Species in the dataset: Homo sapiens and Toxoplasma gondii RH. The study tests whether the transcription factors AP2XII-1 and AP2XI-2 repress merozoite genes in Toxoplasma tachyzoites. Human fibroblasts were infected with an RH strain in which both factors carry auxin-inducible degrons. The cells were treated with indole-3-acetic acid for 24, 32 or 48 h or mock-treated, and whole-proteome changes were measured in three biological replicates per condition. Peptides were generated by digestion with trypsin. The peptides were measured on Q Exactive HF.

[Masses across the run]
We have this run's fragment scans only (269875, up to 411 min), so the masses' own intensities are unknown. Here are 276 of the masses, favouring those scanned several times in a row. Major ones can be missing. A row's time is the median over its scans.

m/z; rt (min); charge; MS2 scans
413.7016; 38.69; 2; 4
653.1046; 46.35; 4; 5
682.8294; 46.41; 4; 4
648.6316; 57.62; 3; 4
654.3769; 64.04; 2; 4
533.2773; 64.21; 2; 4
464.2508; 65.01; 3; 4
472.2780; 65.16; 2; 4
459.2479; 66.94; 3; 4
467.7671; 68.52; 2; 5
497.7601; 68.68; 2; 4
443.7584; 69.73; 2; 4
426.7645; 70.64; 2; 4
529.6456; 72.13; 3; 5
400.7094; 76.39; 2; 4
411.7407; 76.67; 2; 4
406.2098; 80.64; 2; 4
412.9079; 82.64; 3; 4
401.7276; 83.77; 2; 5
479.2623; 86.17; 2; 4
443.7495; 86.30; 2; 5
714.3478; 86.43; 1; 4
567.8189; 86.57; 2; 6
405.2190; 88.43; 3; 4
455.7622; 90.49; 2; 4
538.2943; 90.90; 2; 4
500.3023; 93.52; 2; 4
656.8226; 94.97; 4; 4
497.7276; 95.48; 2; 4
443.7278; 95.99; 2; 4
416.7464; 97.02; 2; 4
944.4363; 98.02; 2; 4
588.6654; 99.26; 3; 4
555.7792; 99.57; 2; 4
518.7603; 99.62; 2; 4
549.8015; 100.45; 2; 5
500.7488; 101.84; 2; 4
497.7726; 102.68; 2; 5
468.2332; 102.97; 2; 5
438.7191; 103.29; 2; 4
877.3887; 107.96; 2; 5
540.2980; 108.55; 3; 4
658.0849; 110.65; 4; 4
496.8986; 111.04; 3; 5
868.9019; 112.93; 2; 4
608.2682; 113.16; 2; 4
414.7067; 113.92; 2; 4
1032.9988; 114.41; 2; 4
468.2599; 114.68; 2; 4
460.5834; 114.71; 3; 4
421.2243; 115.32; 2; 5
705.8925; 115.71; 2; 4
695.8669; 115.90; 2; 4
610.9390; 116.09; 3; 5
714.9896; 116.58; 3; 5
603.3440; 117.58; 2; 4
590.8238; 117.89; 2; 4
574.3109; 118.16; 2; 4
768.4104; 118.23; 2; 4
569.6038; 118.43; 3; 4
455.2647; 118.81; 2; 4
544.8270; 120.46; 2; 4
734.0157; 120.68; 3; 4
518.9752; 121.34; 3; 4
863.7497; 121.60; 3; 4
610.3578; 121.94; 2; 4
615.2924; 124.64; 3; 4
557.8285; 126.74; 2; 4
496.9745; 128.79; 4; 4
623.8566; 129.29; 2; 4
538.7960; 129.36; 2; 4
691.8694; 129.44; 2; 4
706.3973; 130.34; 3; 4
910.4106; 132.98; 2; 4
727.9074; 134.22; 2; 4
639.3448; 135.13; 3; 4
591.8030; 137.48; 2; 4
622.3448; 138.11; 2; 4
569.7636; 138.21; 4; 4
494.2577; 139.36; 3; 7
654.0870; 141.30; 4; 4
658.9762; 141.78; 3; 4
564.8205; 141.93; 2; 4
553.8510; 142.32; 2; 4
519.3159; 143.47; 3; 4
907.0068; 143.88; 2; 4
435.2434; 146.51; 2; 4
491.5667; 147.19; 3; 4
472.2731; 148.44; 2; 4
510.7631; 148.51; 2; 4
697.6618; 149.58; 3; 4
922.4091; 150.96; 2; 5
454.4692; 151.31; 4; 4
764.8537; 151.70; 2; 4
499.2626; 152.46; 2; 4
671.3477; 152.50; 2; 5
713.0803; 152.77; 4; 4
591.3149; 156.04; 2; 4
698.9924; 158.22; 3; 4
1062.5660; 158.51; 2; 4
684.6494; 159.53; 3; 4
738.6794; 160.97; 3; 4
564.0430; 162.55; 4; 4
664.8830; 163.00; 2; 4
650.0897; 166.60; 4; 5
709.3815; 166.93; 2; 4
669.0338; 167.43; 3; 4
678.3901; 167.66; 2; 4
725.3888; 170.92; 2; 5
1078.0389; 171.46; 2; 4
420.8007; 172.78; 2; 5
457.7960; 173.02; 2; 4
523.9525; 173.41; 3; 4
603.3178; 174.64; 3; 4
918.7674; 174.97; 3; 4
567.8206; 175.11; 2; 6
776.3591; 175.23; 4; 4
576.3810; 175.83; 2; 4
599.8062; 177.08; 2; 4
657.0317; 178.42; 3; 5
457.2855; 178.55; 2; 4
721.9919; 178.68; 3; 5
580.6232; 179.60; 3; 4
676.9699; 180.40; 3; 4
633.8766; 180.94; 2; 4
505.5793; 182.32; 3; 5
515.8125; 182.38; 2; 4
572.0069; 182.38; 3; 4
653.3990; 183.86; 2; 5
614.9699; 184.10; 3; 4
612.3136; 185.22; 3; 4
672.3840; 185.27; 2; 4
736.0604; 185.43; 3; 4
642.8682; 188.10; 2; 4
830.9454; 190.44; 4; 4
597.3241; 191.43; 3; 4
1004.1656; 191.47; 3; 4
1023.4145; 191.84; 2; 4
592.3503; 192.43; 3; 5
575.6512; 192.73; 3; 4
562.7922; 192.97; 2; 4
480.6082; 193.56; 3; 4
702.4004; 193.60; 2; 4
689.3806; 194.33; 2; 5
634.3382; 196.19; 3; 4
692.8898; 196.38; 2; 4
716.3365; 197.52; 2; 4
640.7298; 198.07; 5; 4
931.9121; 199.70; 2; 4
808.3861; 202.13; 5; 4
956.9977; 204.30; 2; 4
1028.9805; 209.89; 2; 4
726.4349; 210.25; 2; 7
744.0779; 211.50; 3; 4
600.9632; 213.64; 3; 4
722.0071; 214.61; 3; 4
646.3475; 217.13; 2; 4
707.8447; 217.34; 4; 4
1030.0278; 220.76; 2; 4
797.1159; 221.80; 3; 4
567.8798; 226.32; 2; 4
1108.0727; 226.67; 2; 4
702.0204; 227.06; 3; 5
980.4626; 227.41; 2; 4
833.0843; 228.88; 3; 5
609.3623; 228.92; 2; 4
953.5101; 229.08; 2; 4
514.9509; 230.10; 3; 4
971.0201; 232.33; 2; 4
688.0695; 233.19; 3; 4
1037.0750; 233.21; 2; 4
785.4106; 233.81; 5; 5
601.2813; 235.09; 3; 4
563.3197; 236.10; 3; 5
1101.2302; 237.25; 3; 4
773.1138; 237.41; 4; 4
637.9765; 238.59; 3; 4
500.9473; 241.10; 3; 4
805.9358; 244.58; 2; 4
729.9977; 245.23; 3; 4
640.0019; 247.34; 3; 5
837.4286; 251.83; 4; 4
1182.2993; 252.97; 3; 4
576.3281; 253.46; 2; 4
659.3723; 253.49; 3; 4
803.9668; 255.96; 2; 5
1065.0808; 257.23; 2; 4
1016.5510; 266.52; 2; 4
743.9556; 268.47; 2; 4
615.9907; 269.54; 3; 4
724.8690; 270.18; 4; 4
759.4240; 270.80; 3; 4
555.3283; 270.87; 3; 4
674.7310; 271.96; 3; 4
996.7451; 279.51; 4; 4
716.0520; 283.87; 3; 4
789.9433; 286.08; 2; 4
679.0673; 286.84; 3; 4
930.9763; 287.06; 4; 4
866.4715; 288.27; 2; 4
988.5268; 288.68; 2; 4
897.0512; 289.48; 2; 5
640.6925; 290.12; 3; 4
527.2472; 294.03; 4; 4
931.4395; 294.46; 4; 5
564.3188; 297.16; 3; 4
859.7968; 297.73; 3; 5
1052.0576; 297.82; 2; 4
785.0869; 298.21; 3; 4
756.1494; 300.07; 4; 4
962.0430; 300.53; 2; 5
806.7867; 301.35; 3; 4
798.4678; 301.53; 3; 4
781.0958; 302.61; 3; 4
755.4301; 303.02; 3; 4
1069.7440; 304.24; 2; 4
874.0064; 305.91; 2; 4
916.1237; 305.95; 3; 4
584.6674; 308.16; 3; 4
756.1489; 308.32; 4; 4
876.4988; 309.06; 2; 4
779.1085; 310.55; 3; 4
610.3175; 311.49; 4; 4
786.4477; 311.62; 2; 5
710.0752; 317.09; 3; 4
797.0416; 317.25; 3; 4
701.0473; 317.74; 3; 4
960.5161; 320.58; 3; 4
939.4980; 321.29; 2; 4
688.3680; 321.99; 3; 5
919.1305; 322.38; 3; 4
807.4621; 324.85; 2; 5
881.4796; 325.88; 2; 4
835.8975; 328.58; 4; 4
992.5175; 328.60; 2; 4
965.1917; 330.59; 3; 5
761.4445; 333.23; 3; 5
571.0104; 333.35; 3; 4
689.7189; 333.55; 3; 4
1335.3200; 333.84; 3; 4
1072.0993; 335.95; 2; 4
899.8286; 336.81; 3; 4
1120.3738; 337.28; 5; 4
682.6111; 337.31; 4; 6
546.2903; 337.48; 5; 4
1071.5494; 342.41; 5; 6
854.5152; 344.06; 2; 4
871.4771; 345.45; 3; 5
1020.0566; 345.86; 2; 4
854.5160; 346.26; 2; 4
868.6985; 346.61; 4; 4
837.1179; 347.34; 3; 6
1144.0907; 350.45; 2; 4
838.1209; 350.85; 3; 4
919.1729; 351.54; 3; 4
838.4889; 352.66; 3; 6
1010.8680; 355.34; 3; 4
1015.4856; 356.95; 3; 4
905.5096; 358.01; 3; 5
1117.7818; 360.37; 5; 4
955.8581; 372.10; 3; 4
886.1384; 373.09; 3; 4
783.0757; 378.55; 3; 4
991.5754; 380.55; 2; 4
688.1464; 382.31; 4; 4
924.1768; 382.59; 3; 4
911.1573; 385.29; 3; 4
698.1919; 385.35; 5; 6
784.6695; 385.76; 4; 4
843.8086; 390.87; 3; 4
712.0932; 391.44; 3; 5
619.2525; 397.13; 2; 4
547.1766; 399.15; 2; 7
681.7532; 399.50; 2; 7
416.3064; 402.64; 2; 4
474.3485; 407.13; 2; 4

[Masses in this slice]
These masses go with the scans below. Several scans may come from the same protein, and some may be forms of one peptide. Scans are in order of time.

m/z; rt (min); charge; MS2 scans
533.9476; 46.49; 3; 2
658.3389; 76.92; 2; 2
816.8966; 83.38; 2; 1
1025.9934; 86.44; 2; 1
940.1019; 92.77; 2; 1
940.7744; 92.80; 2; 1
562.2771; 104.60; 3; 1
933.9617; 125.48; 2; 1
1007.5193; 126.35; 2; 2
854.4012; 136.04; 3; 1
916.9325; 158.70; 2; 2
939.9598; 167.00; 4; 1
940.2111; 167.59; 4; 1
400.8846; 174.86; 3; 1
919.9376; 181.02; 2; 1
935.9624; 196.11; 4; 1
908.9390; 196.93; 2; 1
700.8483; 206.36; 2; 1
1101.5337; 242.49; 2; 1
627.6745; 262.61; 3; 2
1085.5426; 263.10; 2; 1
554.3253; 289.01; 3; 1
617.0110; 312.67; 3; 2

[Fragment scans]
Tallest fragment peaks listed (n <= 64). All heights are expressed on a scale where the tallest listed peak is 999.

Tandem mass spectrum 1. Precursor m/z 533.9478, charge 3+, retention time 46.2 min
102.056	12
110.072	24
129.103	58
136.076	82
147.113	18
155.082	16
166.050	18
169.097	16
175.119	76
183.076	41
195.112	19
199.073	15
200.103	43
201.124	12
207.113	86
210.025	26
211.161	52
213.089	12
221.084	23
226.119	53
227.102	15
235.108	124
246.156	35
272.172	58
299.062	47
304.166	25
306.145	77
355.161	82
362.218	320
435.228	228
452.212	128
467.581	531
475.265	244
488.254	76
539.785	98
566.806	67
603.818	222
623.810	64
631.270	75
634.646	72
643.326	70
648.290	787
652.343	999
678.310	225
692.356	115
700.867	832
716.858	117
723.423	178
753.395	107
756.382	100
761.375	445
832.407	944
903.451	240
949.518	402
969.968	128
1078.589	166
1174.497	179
Likeliest peptide: AQPPQEPEPPTRPR - 99%
Labelled peaks: y1 175.119 | y2 272.172 | y6 723.423 | y6(2+) 362.218 | y8 949.518 | y8(2+) 475.265 | y9(2+) 539.785 | y10(2+) 603.818 | y11(2+) 652.343 | y11(3+) 435.228 | y12(2+) 700.867 | y12(3+) 467.581 | b2 200.103 | y12-NH3(2+) 692.356 | y13-NH3(2+) 756.382 | b2-NH3 183.076 | int PP 195.112 | int QP 226.119 | int EP 227.102 | int PQE 355.161 | int PPQE 452.212 | int PPQEPE 678.310 | imm E 102.056
Probable co-eluting peptide: YAAIC[+57.0215]QANR (2+), giving b2 235.108 | b3 306.145 | y4 488.254 | y5 648.290 | y6 761.375 | y7 832.407 | y8 903.451

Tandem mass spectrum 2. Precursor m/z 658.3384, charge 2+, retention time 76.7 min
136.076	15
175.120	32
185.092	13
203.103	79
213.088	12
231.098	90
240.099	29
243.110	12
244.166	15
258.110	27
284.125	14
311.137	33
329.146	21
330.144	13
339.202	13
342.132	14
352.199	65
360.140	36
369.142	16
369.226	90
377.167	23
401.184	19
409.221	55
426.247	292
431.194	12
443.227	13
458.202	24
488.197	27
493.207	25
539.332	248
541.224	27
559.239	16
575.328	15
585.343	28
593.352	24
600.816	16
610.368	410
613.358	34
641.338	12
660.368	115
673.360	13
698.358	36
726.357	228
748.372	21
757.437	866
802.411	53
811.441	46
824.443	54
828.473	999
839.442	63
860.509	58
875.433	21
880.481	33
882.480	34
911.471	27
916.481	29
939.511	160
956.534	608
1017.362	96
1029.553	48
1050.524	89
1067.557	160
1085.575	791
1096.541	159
Likeliest peptide: TEEQAFALGPPR - 99%
Labelled peaks: y1 175.120 | y3 369.226 | y4 426.247 | y5 539.332 | y6 610.368 | y7 757.437 | y8 828.473 | y9 956.534 | y10 1085.575 | b2 231.098 | b3 360.140 | b4 488.197 | b5 559.239 | y3-NH3 352.199 | y4-NH3 409.221 | y8-NH3 811.441 | y9-NH3 939.511 | y10-H2O 1067.557 | b2-H2O 213.088 | b3-H2O 342.132 | b5-H2O 541.224 | a2 203.103 | int EQ-H2O 240.099 | int EQ 258.110 | int EQA-H2O 311.137 | int EQA 329.146 | int ALGP 339.202

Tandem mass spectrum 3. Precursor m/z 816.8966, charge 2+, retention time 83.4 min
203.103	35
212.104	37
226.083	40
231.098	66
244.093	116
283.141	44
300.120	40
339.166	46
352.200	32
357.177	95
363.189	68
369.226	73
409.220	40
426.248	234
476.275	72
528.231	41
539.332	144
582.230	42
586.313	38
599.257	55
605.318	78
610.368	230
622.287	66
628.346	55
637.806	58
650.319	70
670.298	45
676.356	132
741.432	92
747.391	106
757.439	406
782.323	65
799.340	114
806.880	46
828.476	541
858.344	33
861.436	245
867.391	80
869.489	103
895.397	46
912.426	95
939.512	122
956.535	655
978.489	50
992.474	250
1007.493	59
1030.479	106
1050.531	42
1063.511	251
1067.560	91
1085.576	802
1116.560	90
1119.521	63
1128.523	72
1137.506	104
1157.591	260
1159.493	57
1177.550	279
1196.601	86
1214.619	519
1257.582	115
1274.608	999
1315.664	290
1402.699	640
Compared with scan 2, this peptide measures about 317.12 Da heavier. Shared peaks include scan 2's y3, y4, y5, y6, y7, y8, y9 and y10.
Likeliest peptide: TESTEEQAFALGPPR - 99%
Labelled peaks: y3 369.226 | y4 426.248 | y5 539.332 | y6 610.368 | y7 757.439 | y8 828.476 | y9 956.535 | y10 1085.576 | y11 1214.619 | y12 1315.664 | y13 1402.699 | b2 231.098 | y3-NH3 352.200 | y4-NH3 409.220 | y9-NH3 939.512 | y10-H2O 1067.560 | y11-H2O 1196.601 | b3-H2O 300.120 | b8-H2O 858.344 | a2 203.103
Probable co-eluting peptide: RQEITIQSSGGLSDSQIEQM[+15.9949]VK (3+), giving b5 628.346 | y5 650.319 | b6 741.432 | b7 869.489 | y8 978.489 | b11 1157.591

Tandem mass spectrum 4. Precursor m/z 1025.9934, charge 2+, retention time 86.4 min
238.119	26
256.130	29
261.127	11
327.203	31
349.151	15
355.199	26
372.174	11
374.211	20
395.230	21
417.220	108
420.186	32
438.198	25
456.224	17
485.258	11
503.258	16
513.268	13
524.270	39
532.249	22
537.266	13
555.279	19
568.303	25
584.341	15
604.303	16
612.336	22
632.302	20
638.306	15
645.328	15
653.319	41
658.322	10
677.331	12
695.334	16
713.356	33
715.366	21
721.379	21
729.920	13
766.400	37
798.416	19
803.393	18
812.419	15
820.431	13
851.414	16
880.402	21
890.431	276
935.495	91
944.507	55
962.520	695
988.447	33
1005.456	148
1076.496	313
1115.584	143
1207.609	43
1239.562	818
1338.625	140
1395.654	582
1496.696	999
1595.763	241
Likeliest peptide: EAPSAVTGVYADSSALDAGGGR - 99%
Labelled peaks: y5 417.220 | y6 532.249 | y7 645.328 | y9 803.393 | y10 890.431 | y11 1005.456 | y12 1076.496 | y13 1239.562 | y14 1338.625 | y15 1395.654 | y16 1496.696 | y17 1595.763 | b6 555.279 | b8 713.356 | b9 812.419 | y11-NH3 988.447 | b5-H2O 438.198 | b6-H2O 537.266 | b7-H2O 638.306 | b8-H2O 695.334 | int APS-H2O 238.119 | int APS 256.130 | int PSAV 355.199 | int PSAVTG 513.268

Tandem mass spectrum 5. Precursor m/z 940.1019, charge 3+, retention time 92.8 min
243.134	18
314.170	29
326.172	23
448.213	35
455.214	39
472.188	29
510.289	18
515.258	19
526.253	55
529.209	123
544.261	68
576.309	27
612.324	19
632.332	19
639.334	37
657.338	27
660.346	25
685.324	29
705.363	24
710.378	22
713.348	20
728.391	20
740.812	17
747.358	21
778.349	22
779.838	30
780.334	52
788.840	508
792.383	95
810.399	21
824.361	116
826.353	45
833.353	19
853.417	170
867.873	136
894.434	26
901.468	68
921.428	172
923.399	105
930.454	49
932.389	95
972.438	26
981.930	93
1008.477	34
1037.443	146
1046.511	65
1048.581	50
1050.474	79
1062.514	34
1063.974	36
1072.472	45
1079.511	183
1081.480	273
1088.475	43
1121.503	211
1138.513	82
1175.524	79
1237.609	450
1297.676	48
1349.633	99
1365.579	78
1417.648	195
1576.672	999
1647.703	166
Likeliest peptide: ETLEAIAQVESAPNEDAEESEKSEGR - 98%
Labelled peaks: y4 448.213 | y5 576.309 | y7 792.383 | y8 921.428 | y9 1050.474 | y10 1121.503 | y12 1365.579 | y14 1576.672 | y14(2+) 788.840 | y15 1647.703 | y15(2+) 824.361 | y16(2+) 867.873 | y17(2+) 932.389 | y18(2+) 981.930 | y20(2+) 1081.480 | b5 544.261 | b6 657.338 | b7 728.391 | y14-H2O(2+) 779.838 | y14-NH3(2+) 780.334 | y17-H2O(2+) 923.399 | y19-NH3(2+) 1037.443 | y20-H2O(2+) 1072.472 | b3-H2O 326.172 | b4-H2O 455.214 | b5-H2O 526.253 | b6-H2O 639.334 | b7-H2O 710.378 | int LE 243.134 | int LEA 314.170

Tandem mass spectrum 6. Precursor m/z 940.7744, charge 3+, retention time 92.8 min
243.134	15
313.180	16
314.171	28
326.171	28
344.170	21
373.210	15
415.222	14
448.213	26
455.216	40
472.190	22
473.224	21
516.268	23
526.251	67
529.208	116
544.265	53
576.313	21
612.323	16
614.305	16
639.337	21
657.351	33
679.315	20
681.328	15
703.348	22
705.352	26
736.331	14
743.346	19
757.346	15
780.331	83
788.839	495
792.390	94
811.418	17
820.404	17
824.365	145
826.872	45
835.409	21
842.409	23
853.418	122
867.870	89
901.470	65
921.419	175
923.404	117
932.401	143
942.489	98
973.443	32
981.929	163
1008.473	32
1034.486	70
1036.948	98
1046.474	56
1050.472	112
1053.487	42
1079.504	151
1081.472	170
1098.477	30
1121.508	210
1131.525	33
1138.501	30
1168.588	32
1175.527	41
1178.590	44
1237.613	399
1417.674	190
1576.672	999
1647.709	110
Likeliest peptide: ETLEAIAQVESAPNEDAEESEKSEGR isolated at M+2 - 98%
Labelled peaks: y4 448.213 | y5 576.313 | y6 705.352 | y7 792.390 | y8 921.419 | y9 1050.472 | y10 1121.508 | y14 1576.672 | y14(2+) 788.839 | y15 1647.709 | y15(2+) 824.365 | y16(2+) 867.870 | y17(2+) 932.401 | y18(2+) 981.929 | y20(2+) 1081.472 | b4 473.224 | b5 544.265 | b6 657.351 | y6-H2O(2+) 344.170 | y14-NH3(2+) 780.331 | y17-H2O(2+) 923.404 | y19-H2O(2+) 1036.948 | b3-H2O 326.171 | b4-H2O 455.216 | b5-H2O 526.251 | b6-H2O 639.337 | a5 516.268 | int LE 243.134 | int LEA 314.171

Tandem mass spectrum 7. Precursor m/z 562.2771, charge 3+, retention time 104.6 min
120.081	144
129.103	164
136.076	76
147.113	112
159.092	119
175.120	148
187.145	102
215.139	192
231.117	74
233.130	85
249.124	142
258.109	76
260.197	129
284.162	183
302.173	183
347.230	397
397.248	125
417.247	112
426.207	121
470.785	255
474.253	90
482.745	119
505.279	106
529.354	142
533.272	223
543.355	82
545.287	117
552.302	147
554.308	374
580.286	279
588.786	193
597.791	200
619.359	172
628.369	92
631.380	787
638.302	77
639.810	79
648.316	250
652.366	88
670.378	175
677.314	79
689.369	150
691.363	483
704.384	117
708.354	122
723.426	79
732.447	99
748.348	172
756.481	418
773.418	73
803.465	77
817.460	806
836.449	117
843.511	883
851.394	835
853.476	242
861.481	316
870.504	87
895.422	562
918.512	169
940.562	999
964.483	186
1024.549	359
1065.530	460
Likeliest peptide: EFLTETLC[+57.0215]HHLER - 99%
Labelled peaks: y1 175.120 | y3 417.247 | y4 554.308 | y5 691.363 | y6 851.394 | y6(2+) 426.207 | y7 964.483 | y7(2+) 482.745 | y8 1065.530 | y8(2+) 533.272 | y9(2+) 597.791 | y10(2+) 648.316 | y9-H2O(2+) 588.786 | a2 249.124 | imm F 120.081

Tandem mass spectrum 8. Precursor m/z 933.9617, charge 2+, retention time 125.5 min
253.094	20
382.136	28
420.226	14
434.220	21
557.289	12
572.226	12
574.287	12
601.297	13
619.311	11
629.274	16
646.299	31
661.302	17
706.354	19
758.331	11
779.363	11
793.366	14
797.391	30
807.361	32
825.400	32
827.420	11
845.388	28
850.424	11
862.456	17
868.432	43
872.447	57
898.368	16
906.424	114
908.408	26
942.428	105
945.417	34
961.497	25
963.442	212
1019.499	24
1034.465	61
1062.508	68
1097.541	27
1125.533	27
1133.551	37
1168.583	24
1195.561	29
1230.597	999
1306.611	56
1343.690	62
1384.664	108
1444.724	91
Likeliest peptide: ASTYTLPAVGPYPDC[+57.0215]VR - 99%
Labelled peaks: y3 434.220 | y5 646.299 | y7 906.424 | y8 963.442 | y9 1062.508 | y10 1133.551 | y11 1230.597 | y12 1343.690 | y13 1444.724 | b10 961.497 | y5-NH3 629.274 | y8-H2O 945.417 | b6-H2O 619.311

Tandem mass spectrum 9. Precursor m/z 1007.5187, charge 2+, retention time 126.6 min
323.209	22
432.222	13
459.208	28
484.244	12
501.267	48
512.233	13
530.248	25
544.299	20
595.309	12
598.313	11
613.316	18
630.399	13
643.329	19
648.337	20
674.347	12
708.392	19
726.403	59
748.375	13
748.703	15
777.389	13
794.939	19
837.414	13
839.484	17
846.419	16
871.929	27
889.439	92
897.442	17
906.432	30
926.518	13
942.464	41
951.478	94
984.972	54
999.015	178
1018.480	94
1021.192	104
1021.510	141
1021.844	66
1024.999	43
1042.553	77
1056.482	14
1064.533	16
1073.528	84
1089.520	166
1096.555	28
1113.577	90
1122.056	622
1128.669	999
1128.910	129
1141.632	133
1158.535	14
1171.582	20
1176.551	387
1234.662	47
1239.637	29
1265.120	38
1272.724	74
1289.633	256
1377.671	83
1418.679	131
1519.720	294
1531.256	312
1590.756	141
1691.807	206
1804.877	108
Likeliest peptide: IPLTATQLSAESQEIQER - 90%
Labelled peaks: y3 432.222 | y5 674.347 | y7 889.439 | y8 1018.480 | y9 1089.520 | y10 1176.551 | y11 1289.633 | y10-H2O 1158.535 | y17-NH3(2+) 942.464 | b7-NH3 708.392 | precursor-NH3(2+) 999.015

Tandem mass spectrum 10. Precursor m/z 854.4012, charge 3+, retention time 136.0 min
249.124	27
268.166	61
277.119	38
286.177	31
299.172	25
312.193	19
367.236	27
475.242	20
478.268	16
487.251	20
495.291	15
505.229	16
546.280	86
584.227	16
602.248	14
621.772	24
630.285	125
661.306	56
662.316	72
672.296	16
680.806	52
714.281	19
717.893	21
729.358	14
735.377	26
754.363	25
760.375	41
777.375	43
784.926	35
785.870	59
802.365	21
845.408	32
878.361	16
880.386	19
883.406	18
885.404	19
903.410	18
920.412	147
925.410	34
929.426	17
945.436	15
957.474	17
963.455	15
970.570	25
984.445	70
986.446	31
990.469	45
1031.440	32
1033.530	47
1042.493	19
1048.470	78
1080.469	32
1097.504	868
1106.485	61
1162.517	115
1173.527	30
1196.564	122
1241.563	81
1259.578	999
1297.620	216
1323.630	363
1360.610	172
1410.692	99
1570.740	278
Likeliest peptide: FEIDNDSGLPLTPNQC[+57.0215]VDAHYR - 99%
Labelled peaks: y3 475.242 | y4 546.280 | y5 661.306 | y6 760.375 | y7 920.412 | y8 1048.470 | y9 1162.517 | y10 1259.578 | y10(2+) 630.285 | y11 1360.610 | y11(2+) 680.806 | y13 1570.740 | y13(2+) 785.870 | b2 277.119 | b4 505.229 | b8 878.361 | y8-NH3 1031.440 | y10-H2O 1241.563 | y10-NH3(2+) 621.772 | y11-NH3(2+) 672.296 | y13-NH3(2+) 777.375 | y17-NH3(2+) 963.455 | b5-NH3 602.248 | a2 249.124 | int GLP 268.166 | int PLT 312.193
Probable co-eluting peptide: QAVITVPAYFNDSQR (2+), giving b3 299.172 | y9 1097.504 | y10 1196.564 | y11 1297.620

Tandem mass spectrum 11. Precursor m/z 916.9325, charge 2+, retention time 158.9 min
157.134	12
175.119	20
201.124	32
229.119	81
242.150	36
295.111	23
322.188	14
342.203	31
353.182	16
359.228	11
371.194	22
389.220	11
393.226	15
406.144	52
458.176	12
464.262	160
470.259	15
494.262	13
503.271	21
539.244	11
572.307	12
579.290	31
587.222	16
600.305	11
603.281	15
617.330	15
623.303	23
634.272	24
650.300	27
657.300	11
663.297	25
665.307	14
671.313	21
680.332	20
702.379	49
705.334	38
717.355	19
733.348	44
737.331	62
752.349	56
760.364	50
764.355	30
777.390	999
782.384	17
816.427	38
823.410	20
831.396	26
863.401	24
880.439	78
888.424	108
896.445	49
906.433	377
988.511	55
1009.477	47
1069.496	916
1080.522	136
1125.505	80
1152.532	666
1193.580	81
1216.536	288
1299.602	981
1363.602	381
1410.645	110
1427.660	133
Likeliest peptide: VELQFM[+15.9949]YEPTDAAFR - 99%
Labelled peaks: y1 175.119 | y2 322.188 | y3 393.226 | y4 464.262 | y5 579.290 | y6 680.332 | y7 777.390 | y8 906.433 | y9 1069.496 | y10 1216.536 | y11 1363.602 | b2 229.119 | b3 342.203 | b4 470.259 | b5 617.330 | y7-NH3 760.364 | y8-H2O 888.424 | y10-CH4SO 1152.532 | y11-CH4SO 1299.602 | y12-CH4SO 1427.660 | y12-H2O(2+) 737.331 | b5-NH3 600.305 | a2 201.124 | int LQ 242.150 | int FM[+15.9949] 295.111 | int ELQ-H2O 353.182 | int ELQ 371.194 | int LQF 389.220 | int FM[+15.9949]Y 458.176 | int FM[+15.9949]YE 587.222 | int PTDAAF 603.281

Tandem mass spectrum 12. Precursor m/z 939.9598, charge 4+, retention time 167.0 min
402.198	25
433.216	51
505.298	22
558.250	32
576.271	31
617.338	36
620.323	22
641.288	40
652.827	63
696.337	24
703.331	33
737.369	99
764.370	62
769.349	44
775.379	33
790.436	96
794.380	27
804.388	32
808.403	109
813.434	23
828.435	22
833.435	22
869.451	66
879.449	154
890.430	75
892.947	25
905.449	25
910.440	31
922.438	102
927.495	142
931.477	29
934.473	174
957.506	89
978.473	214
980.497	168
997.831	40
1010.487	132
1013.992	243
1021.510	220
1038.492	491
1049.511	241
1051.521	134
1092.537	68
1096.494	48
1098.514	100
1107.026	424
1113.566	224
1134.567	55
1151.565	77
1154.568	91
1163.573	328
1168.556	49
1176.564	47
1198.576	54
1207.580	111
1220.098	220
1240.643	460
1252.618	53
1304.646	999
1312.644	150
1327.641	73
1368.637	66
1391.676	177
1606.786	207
Likeliest peptide: APSEQQQPSESERPAGVPM[+15.9949]KPGSLTLPFTC[+57.0215]LGDTK - 60% / other - 40%
Labelled peaks: y7 794.380 | y9 1038.492 | y10 1151.565 | y11 1252.618 | y15 1606.786 | b6 641.288 | b7 769.349 | y4-H2O 402.198 | y10-NH3 1134.567

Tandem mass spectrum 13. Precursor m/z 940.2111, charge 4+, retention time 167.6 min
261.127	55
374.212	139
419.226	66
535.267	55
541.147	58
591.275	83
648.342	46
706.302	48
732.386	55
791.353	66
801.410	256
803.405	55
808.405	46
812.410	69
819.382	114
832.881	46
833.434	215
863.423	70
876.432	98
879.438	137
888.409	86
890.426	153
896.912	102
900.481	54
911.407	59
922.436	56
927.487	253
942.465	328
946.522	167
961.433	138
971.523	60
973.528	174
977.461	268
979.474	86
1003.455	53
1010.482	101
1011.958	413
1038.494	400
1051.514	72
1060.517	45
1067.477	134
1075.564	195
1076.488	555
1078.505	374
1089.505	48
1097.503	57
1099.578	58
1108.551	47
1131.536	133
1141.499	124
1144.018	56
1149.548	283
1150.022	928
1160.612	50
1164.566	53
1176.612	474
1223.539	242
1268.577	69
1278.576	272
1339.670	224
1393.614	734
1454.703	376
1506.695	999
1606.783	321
Likeliest peptide: not identified

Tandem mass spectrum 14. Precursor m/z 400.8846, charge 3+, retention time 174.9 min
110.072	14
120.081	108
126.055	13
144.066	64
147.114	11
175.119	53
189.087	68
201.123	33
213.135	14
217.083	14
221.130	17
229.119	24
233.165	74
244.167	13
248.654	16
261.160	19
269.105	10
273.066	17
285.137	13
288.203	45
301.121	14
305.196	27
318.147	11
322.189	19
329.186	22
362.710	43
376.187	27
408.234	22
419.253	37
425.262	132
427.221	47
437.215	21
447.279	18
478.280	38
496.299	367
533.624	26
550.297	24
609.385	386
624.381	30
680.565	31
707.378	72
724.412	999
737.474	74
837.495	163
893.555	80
Likeliest peptide: DTFLDLAHLR - 99%
Labelled peaks: y1 175.119 | y2 288.203 | y3 425.262 | y3(2+) 213.135 | y4 496.299 | y4(2+) 248.654 | y5 609.385 | y5(2+) 305.196 | y6 724.412 | y6(2+) 362.710 | y7 837.495 | y7(2+) 419.253 | b2 217.083 | y3-NH3 408.234 | y6-NH3 707.378 | a2 189.087 | int LD-CO 201.123 | int LD 229.119 | int FL-CO 233.165 | int FL 261.160 | int LAH 322.189 | int FLD 376.187 | int DLAH 437.215 | imm H 110.072 | imm F 120.081

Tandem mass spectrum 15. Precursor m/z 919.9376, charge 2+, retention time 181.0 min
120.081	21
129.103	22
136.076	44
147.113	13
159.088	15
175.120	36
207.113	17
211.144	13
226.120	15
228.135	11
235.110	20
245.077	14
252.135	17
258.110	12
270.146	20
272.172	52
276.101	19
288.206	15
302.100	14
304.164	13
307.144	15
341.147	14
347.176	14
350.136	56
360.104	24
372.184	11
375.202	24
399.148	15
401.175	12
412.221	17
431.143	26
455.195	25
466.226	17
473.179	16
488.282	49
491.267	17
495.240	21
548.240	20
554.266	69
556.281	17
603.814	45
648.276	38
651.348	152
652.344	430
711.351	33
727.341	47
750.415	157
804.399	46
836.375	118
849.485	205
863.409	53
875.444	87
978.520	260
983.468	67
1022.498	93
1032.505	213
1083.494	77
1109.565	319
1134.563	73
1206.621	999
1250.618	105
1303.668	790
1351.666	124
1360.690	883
Likeliest peptide: YADEGPPMEVVYLAER - 99%
Labelled peaks: y1 175.120 | y2 304.164 | y3 375.202 | y4 488.282 | y5 651.348 | y6 750.415 | y7 849.485 | y8 978.520 | y9 1109.565 | y10 1206.621 | y10(2+) 603.814 | y11 1303.668 | y11(2+) 652.344 | y12 1360.690 | b2 235.110 | b3 350.136 | a2 207.113 | int DE 245.077 | int GPP 252.135 | int DEG 302.100 | int PPME 455.195 | int PPMEV 554.266 | int PMEVV 556.281 | imm Y 136.076

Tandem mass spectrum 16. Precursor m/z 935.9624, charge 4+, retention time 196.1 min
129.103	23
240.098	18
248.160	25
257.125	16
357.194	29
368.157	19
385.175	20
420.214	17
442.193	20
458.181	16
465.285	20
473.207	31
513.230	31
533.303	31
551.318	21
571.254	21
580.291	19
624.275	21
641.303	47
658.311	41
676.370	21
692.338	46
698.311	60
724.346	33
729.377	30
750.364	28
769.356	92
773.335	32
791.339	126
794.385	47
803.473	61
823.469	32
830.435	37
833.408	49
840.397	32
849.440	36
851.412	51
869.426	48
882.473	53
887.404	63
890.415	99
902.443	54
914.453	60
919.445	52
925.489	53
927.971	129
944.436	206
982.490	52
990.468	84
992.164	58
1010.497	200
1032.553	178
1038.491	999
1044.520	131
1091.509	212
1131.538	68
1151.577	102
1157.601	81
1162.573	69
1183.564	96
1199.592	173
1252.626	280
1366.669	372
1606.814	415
Likeliest peptide: APSEQQQPSESERPAGVPMKPGSLTLPFTC[+57.0215]LGDTK - 90%
Labelled peaks: y2 248.160 | y4 420.214 | y5 533.303 | y7 794.385 | y9 1038.491 | y10 1151.577 | y11 1252.626 | y15 1606.814 | y32(3+) 1162.573 | b4 385.175 | b5 513.230 | b7 769.356 | b16(2+) 840.397 | y1-H2O 129.103 | int PMK 357.194 | int PSEQ 442.193 | int PSEQQQ 698.311

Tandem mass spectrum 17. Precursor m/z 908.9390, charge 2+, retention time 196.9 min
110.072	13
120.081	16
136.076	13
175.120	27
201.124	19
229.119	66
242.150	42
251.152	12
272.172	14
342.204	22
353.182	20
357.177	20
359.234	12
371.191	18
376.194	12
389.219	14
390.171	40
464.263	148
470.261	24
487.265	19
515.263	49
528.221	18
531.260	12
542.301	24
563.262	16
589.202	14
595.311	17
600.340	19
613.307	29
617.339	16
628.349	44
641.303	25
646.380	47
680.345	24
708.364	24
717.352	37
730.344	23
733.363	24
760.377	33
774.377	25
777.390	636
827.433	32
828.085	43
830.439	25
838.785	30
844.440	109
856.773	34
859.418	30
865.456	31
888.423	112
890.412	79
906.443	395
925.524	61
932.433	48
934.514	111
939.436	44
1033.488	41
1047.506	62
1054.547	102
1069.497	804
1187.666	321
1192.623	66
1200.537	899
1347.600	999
Against scan 11, the neutral mass is about 15.99 Da lighter. The peaks in common include that scan's b4, b5, y1, y4, y6, y7, y8 and y9. Shifted by that mass: scan 11's y10 to 1200.537, y11 to 1347.600.
Likeliest peptide: VELQFMYEPTDAAFR - 99%
Labelled peaks: y1 175.120 | y4 464.263 | y6 680.345 | y7 777.390 | y8 906.443 | y9 1069.497 | y10 1200.537 | y11 1347.600 | b2 229.119 | b3 342.204 | b4 470.261 | b5 617.339 | y3-NH3 376.194 | y8-H2O 888.423 | a2 201.124 | int LQ 242.150 | int ELQ-H2O 353.182 | int ELQ 371.191 | int LQF 389.219 | imm F 120.081 | imm Y 136.076

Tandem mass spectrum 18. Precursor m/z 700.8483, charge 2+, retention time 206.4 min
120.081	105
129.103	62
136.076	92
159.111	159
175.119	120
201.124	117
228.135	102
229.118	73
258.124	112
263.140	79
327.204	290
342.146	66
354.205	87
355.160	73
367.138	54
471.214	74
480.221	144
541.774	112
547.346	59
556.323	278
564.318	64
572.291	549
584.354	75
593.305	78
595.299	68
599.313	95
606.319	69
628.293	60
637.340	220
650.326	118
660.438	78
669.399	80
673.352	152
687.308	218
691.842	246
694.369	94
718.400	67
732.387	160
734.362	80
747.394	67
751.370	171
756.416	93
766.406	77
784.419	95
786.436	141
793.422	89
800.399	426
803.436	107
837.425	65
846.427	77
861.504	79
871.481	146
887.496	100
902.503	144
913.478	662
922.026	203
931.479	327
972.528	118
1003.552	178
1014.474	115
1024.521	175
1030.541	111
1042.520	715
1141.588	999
Likeliest peptide: QMVELLDFYSR - 99%
Labelled peaks: y1 175.119 | y5 687.308 | y6 800.399 | y7 913.478 | y8 1042.520 | y9 1141.588 | y8-H2O 1024.521 | b3-NH3 342.146 | precursor-H2O(2+) 691.842 | int VE-CO 201.124 | int VE 229.118 | imm F 120.081 | imm Y 136.076

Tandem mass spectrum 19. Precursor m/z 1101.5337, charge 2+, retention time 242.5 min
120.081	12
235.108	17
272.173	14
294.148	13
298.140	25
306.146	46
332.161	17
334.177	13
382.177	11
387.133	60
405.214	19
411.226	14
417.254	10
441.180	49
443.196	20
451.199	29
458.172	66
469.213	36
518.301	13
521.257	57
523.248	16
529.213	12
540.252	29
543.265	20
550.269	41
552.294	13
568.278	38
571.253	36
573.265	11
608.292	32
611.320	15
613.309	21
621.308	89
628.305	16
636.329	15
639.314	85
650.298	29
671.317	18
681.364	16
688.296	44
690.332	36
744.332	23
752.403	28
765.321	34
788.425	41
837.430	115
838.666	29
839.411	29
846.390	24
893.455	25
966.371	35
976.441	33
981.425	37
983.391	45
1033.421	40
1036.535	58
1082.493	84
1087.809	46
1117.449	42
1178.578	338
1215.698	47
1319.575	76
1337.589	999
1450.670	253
Likeliest peptide: SFAYVAIIPSAVW[+31.9898]DESETGK - 90%
Labelled peaks: y5 521.257 | y6 650.298 | y7 765.321 | y8 983.391 | y12 1337.589 | y13 1450.670 | b2 235.108 | b3 306.146 | b4 469.213 | b5 568.278 | b6 639.314 | b7 752.403 | y8-NH3 966.371 | y12-H2O 1319.575 | b4-H2O 451.199 | b5-H2O 550.269 | b6-H2O 621.308 | a6 611.320 | int AYV 334.177 | int FAY 382.177 | int AYVA 405.214 | int PSAVW[+31.9898] 573.265 | int PSAVW[+31.9898]D 688.296 | imm F 120.081

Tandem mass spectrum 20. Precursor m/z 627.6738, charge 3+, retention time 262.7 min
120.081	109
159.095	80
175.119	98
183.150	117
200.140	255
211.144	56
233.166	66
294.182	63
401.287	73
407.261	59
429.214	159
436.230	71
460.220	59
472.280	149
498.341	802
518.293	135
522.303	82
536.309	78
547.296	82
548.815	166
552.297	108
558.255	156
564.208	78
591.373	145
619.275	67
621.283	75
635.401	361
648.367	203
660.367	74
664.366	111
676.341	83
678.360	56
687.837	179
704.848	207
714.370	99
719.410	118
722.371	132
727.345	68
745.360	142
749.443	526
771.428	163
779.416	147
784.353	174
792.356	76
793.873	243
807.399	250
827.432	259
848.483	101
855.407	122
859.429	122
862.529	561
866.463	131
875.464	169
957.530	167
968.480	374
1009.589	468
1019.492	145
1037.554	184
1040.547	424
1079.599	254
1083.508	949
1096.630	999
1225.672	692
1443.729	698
Likeliest peptide: NLPLW[+31.9898]ESFLNHPLLR - 90%
Labelled peaks: y1 175.119 | y3 401.287 | y4 498.341 | y5 635.401 | y6 749.443 | y7 862.529 | y8 1009.589 | y9 1096.630 | y9(2+) 548.815 | y10 1225.672 | y11 1443.729 | y11(2+) 722.371 | y13(2+) 827.432 | b8 1019.492 | y9-NH3 1079.599 | y14-NH3(2+) 875.464 | a2 200.140 | int LP-CO 183.150 | int LP 211.144 | int PLW[+31.9898] 429.214 | int PLW[+31.9898]E 558.255 | int PLW[+31.9898]ESF 792.356 | imm F 120.081 | imm W 159.095

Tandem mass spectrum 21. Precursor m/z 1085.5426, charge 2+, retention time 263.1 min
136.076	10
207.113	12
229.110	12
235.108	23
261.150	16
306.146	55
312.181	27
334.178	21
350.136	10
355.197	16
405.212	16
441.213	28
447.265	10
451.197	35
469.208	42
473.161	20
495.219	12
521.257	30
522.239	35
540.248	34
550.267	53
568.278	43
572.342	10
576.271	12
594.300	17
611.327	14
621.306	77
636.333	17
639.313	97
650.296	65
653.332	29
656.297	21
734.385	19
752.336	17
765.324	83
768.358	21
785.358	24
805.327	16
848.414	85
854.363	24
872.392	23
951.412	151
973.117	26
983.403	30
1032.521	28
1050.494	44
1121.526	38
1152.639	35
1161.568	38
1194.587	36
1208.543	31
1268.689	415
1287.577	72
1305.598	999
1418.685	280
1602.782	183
Against scan 19, this peptide measures about 31.98 Da lighter. The peaks in common include that scan's b2, b3, b4, b5, b6, y5, y6 and y7. Moved by the same mass: scan 19's y8 to 951.412, y12 to 1305.598, y13 to 1418.685.
Likeliest peptide: SFAYVAIIPSAVWDESETGK - 99%
Labelled peaks: y5 521.257 | y6 650.296 | y7 765.324 | y8 951.412 | y10 1121.526 | y11 1208.543 | y12 1305.598 | y13 1418.685 | y15 1602.782 | b2 235.108 | b3 306.146 | b4 469.208 | b5 568.278 | b6 639.313 | y12-H2O 1287.577 | b4-H2O 451.197 | b5-H2O 550.267 | b6-H2O 621.306 | b7-H2O 734.385 | a2 207.113 | a4 441.213 | int AYV 334.178 | int PSAV 355.197 | int AYVA 405.212 | imm Y 136.076

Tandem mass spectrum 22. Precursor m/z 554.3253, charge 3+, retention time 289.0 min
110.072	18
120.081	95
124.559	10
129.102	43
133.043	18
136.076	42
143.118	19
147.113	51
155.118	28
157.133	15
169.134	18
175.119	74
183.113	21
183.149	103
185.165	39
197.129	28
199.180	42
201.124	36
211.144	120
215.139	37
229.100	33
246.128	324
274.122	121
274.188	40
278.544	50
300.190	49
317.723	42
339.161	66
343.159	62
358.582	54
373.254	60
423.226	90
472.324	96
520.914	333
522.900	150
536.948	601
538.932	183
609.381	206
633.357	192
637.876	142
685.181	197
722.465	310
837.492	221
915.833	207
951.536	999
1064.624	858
Likeliest peptide: C[+57.0215]ILPLLNDLHVVVR - 99%
Labelled peaks: y1 175.119 | y2 274.188 | y3 373.254 | y4 472.324 | y5 609.381 | y6 722.465 | y7 837.492 | y8 951.536 | y9 1064.624 | y11(2+) 637.876 | b2 274.122 | a1 133.043 | a2 246.128 | int LP-CO 183.149 | int LP 211.144 | int LND 343.159 | imm H 110.072

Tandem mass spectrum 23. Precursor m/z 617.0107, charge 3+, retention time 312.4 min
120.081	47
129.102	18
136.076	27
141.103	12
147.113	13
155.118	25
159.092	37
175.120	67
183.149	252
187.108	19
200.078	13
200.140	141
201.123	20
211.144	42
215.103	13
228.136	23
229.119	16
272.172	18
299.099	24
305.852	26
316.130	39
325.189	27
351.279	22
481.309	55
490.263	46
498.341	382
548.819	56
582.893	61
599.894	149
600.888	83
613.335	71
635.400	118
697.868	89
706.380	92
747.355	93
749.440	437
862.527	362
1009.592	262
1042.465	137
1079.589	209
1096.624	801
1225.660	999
Against scan 20, the neutral mass is about 31.99 Da lighter. The peaks in common include that scan's y4, y5, y6, y7, y8, y9, y9(2+) and y10. Moved by the same mass, divided by the ion's charge: scan 20's y11(2+) to 706.380.
Likeliest peptide: NLPLWESFLNHPLLR - 99%
Labelled peaks: y1 175.120 | y4 498.341 | y5 635.400 | y6 749.440 | y7 862.527 | y8 1009.592 | y9 1096.624 | y9(2+) 548.819 | y10 1225.660 | y10(2+) 613.335 | y11(2+) 706.380 | b2 228.136 | b3 325.189 | y4-NH3 481.309 | y9-NH3 1079.589 | y11-NH3(2+) 697.868 | a2 200.140 | int LP-CO 183.149 | int LP 211.144 | int WE 316.130 | imm F 120.081 | imm W 159.092

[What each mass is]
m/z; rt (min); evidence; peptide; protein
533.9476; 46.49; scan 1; AQPPQEPEPPTRPR; Putative transmembrane protein (A0A7J6KEI3)
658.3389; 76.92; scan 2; TEEQAFALGPPR; Putative transmembrane protein (A0A7J6KEI3)
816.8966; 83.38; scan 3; TESTEEQAFALGPPR; Putative transmembrane protein (A0A7J6KEI3)
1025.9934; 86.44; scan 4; EAPSAVTGVYADSSALDAGGGR; Putative aquarius (A0A7J6JYH6)
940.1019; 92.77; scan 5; ETLEAIAQVESAPNEDAEESEKSEGR; Putative aquarius (A0A7J6JYH6)
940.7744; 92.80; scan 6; ETLEAIAQVESAPNEDAEESEKSEGR isolated at M+2; Putative aquarius (A0A7J6JYH6)
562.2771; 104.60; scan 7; EFLTETLC[+57.0215]HHLER; Putative aquarius (A0A7J6JYH6)
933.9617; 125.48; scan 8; ASTYTLPAVGPYPDC[+57.0215]VR; Putative aquarius (A0A7J6JYH6)
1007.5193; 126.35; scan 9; IPLTATQLSAESQEIQER; a variant or close relative of Putative transmembrane protein (A0A7J6KEI3)
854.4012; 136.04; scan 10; FEIDNDSGLPLTPNQC[+57.0215]VDAHYR; Putative aquarius (A0A7J6JYH6)
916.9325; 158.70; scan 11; VELQFM[+15.9949]YEPTDAAFR; Putative transmembrane protein (A0A7J6KEI3)
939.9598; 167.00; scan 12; APSEQQQPSESERPAGVPM[+15.9949]KPGSLTLPFTC[+57.0215]LGDTK (uncertain); Putative transmembrane protein (A0A7J6KEI3), if the peptide is right
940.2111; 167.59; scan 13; no label; -
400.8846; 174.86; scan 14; DTFLDLAHLR; Putative aquarius (A0A7J6JYH6)
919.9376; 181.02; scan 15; YADEGPPMEVVYLAER; Putative aquarius (A0A7J6JYH6)
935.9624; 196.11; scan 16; APSEQQQPSESERPAGVPMKPGSLTLPFTC[+57.0215]LGDTK; Putative transmembrane protein (A0A7J6KEI3)
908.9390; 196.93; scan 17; VELQFMYEPTDAAFR; Putative transmembrane protein (A0A7J6KEI3)
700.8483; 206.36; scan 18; QMVELLDFYSR; Putative aquarius (A0A7J6JYH6)
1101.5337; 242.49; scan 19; SFAYVAIIPSAVW[+31.9898]DESETGK; Putative transmembrane protein (A0A7J6KEI3)
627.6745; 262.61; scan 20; NLPLW[+31.9898]ESFLNHPLLR; Putative aquarius (A0A7J6JYH6)
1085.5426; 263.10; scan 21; SFAYVAIIPSAVWDESETGK; Putative transmembrane protein (A0A7J6KEI3)
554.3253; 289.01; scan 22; C[+57.0215]ILPLLNDLHVVVR; Putative aquarius (A0A7J6JYH6)
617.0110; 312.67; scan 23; NLPLWESFLNHPLLR; Putative aquarius (A0A7J6JYH6)

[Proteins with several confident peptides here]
- Scans 1, 2, 3, 9, 11, 16, 17, 19 and 21: 7 peptides of Putative transmembrane protein (TGRH88_000140, A0A7J6KEI3, Toxoplasma gondii) or of its close relatives. Scan 12 may belong here too.
- Scans 4, 5, 6, 7, 8, 10, 14, 15, 18, 20, 22 and 23: 10 peptides of Putative aquarius (TGRH88_053420, A0A7J6JYH6, Toxoplasma gondii). These scans cover residues 218-243, 328-342, 597-612, 629-642, 659-691, 788-800, 885-906, 1129-1138 and 1182-1198 of its 2259 residues.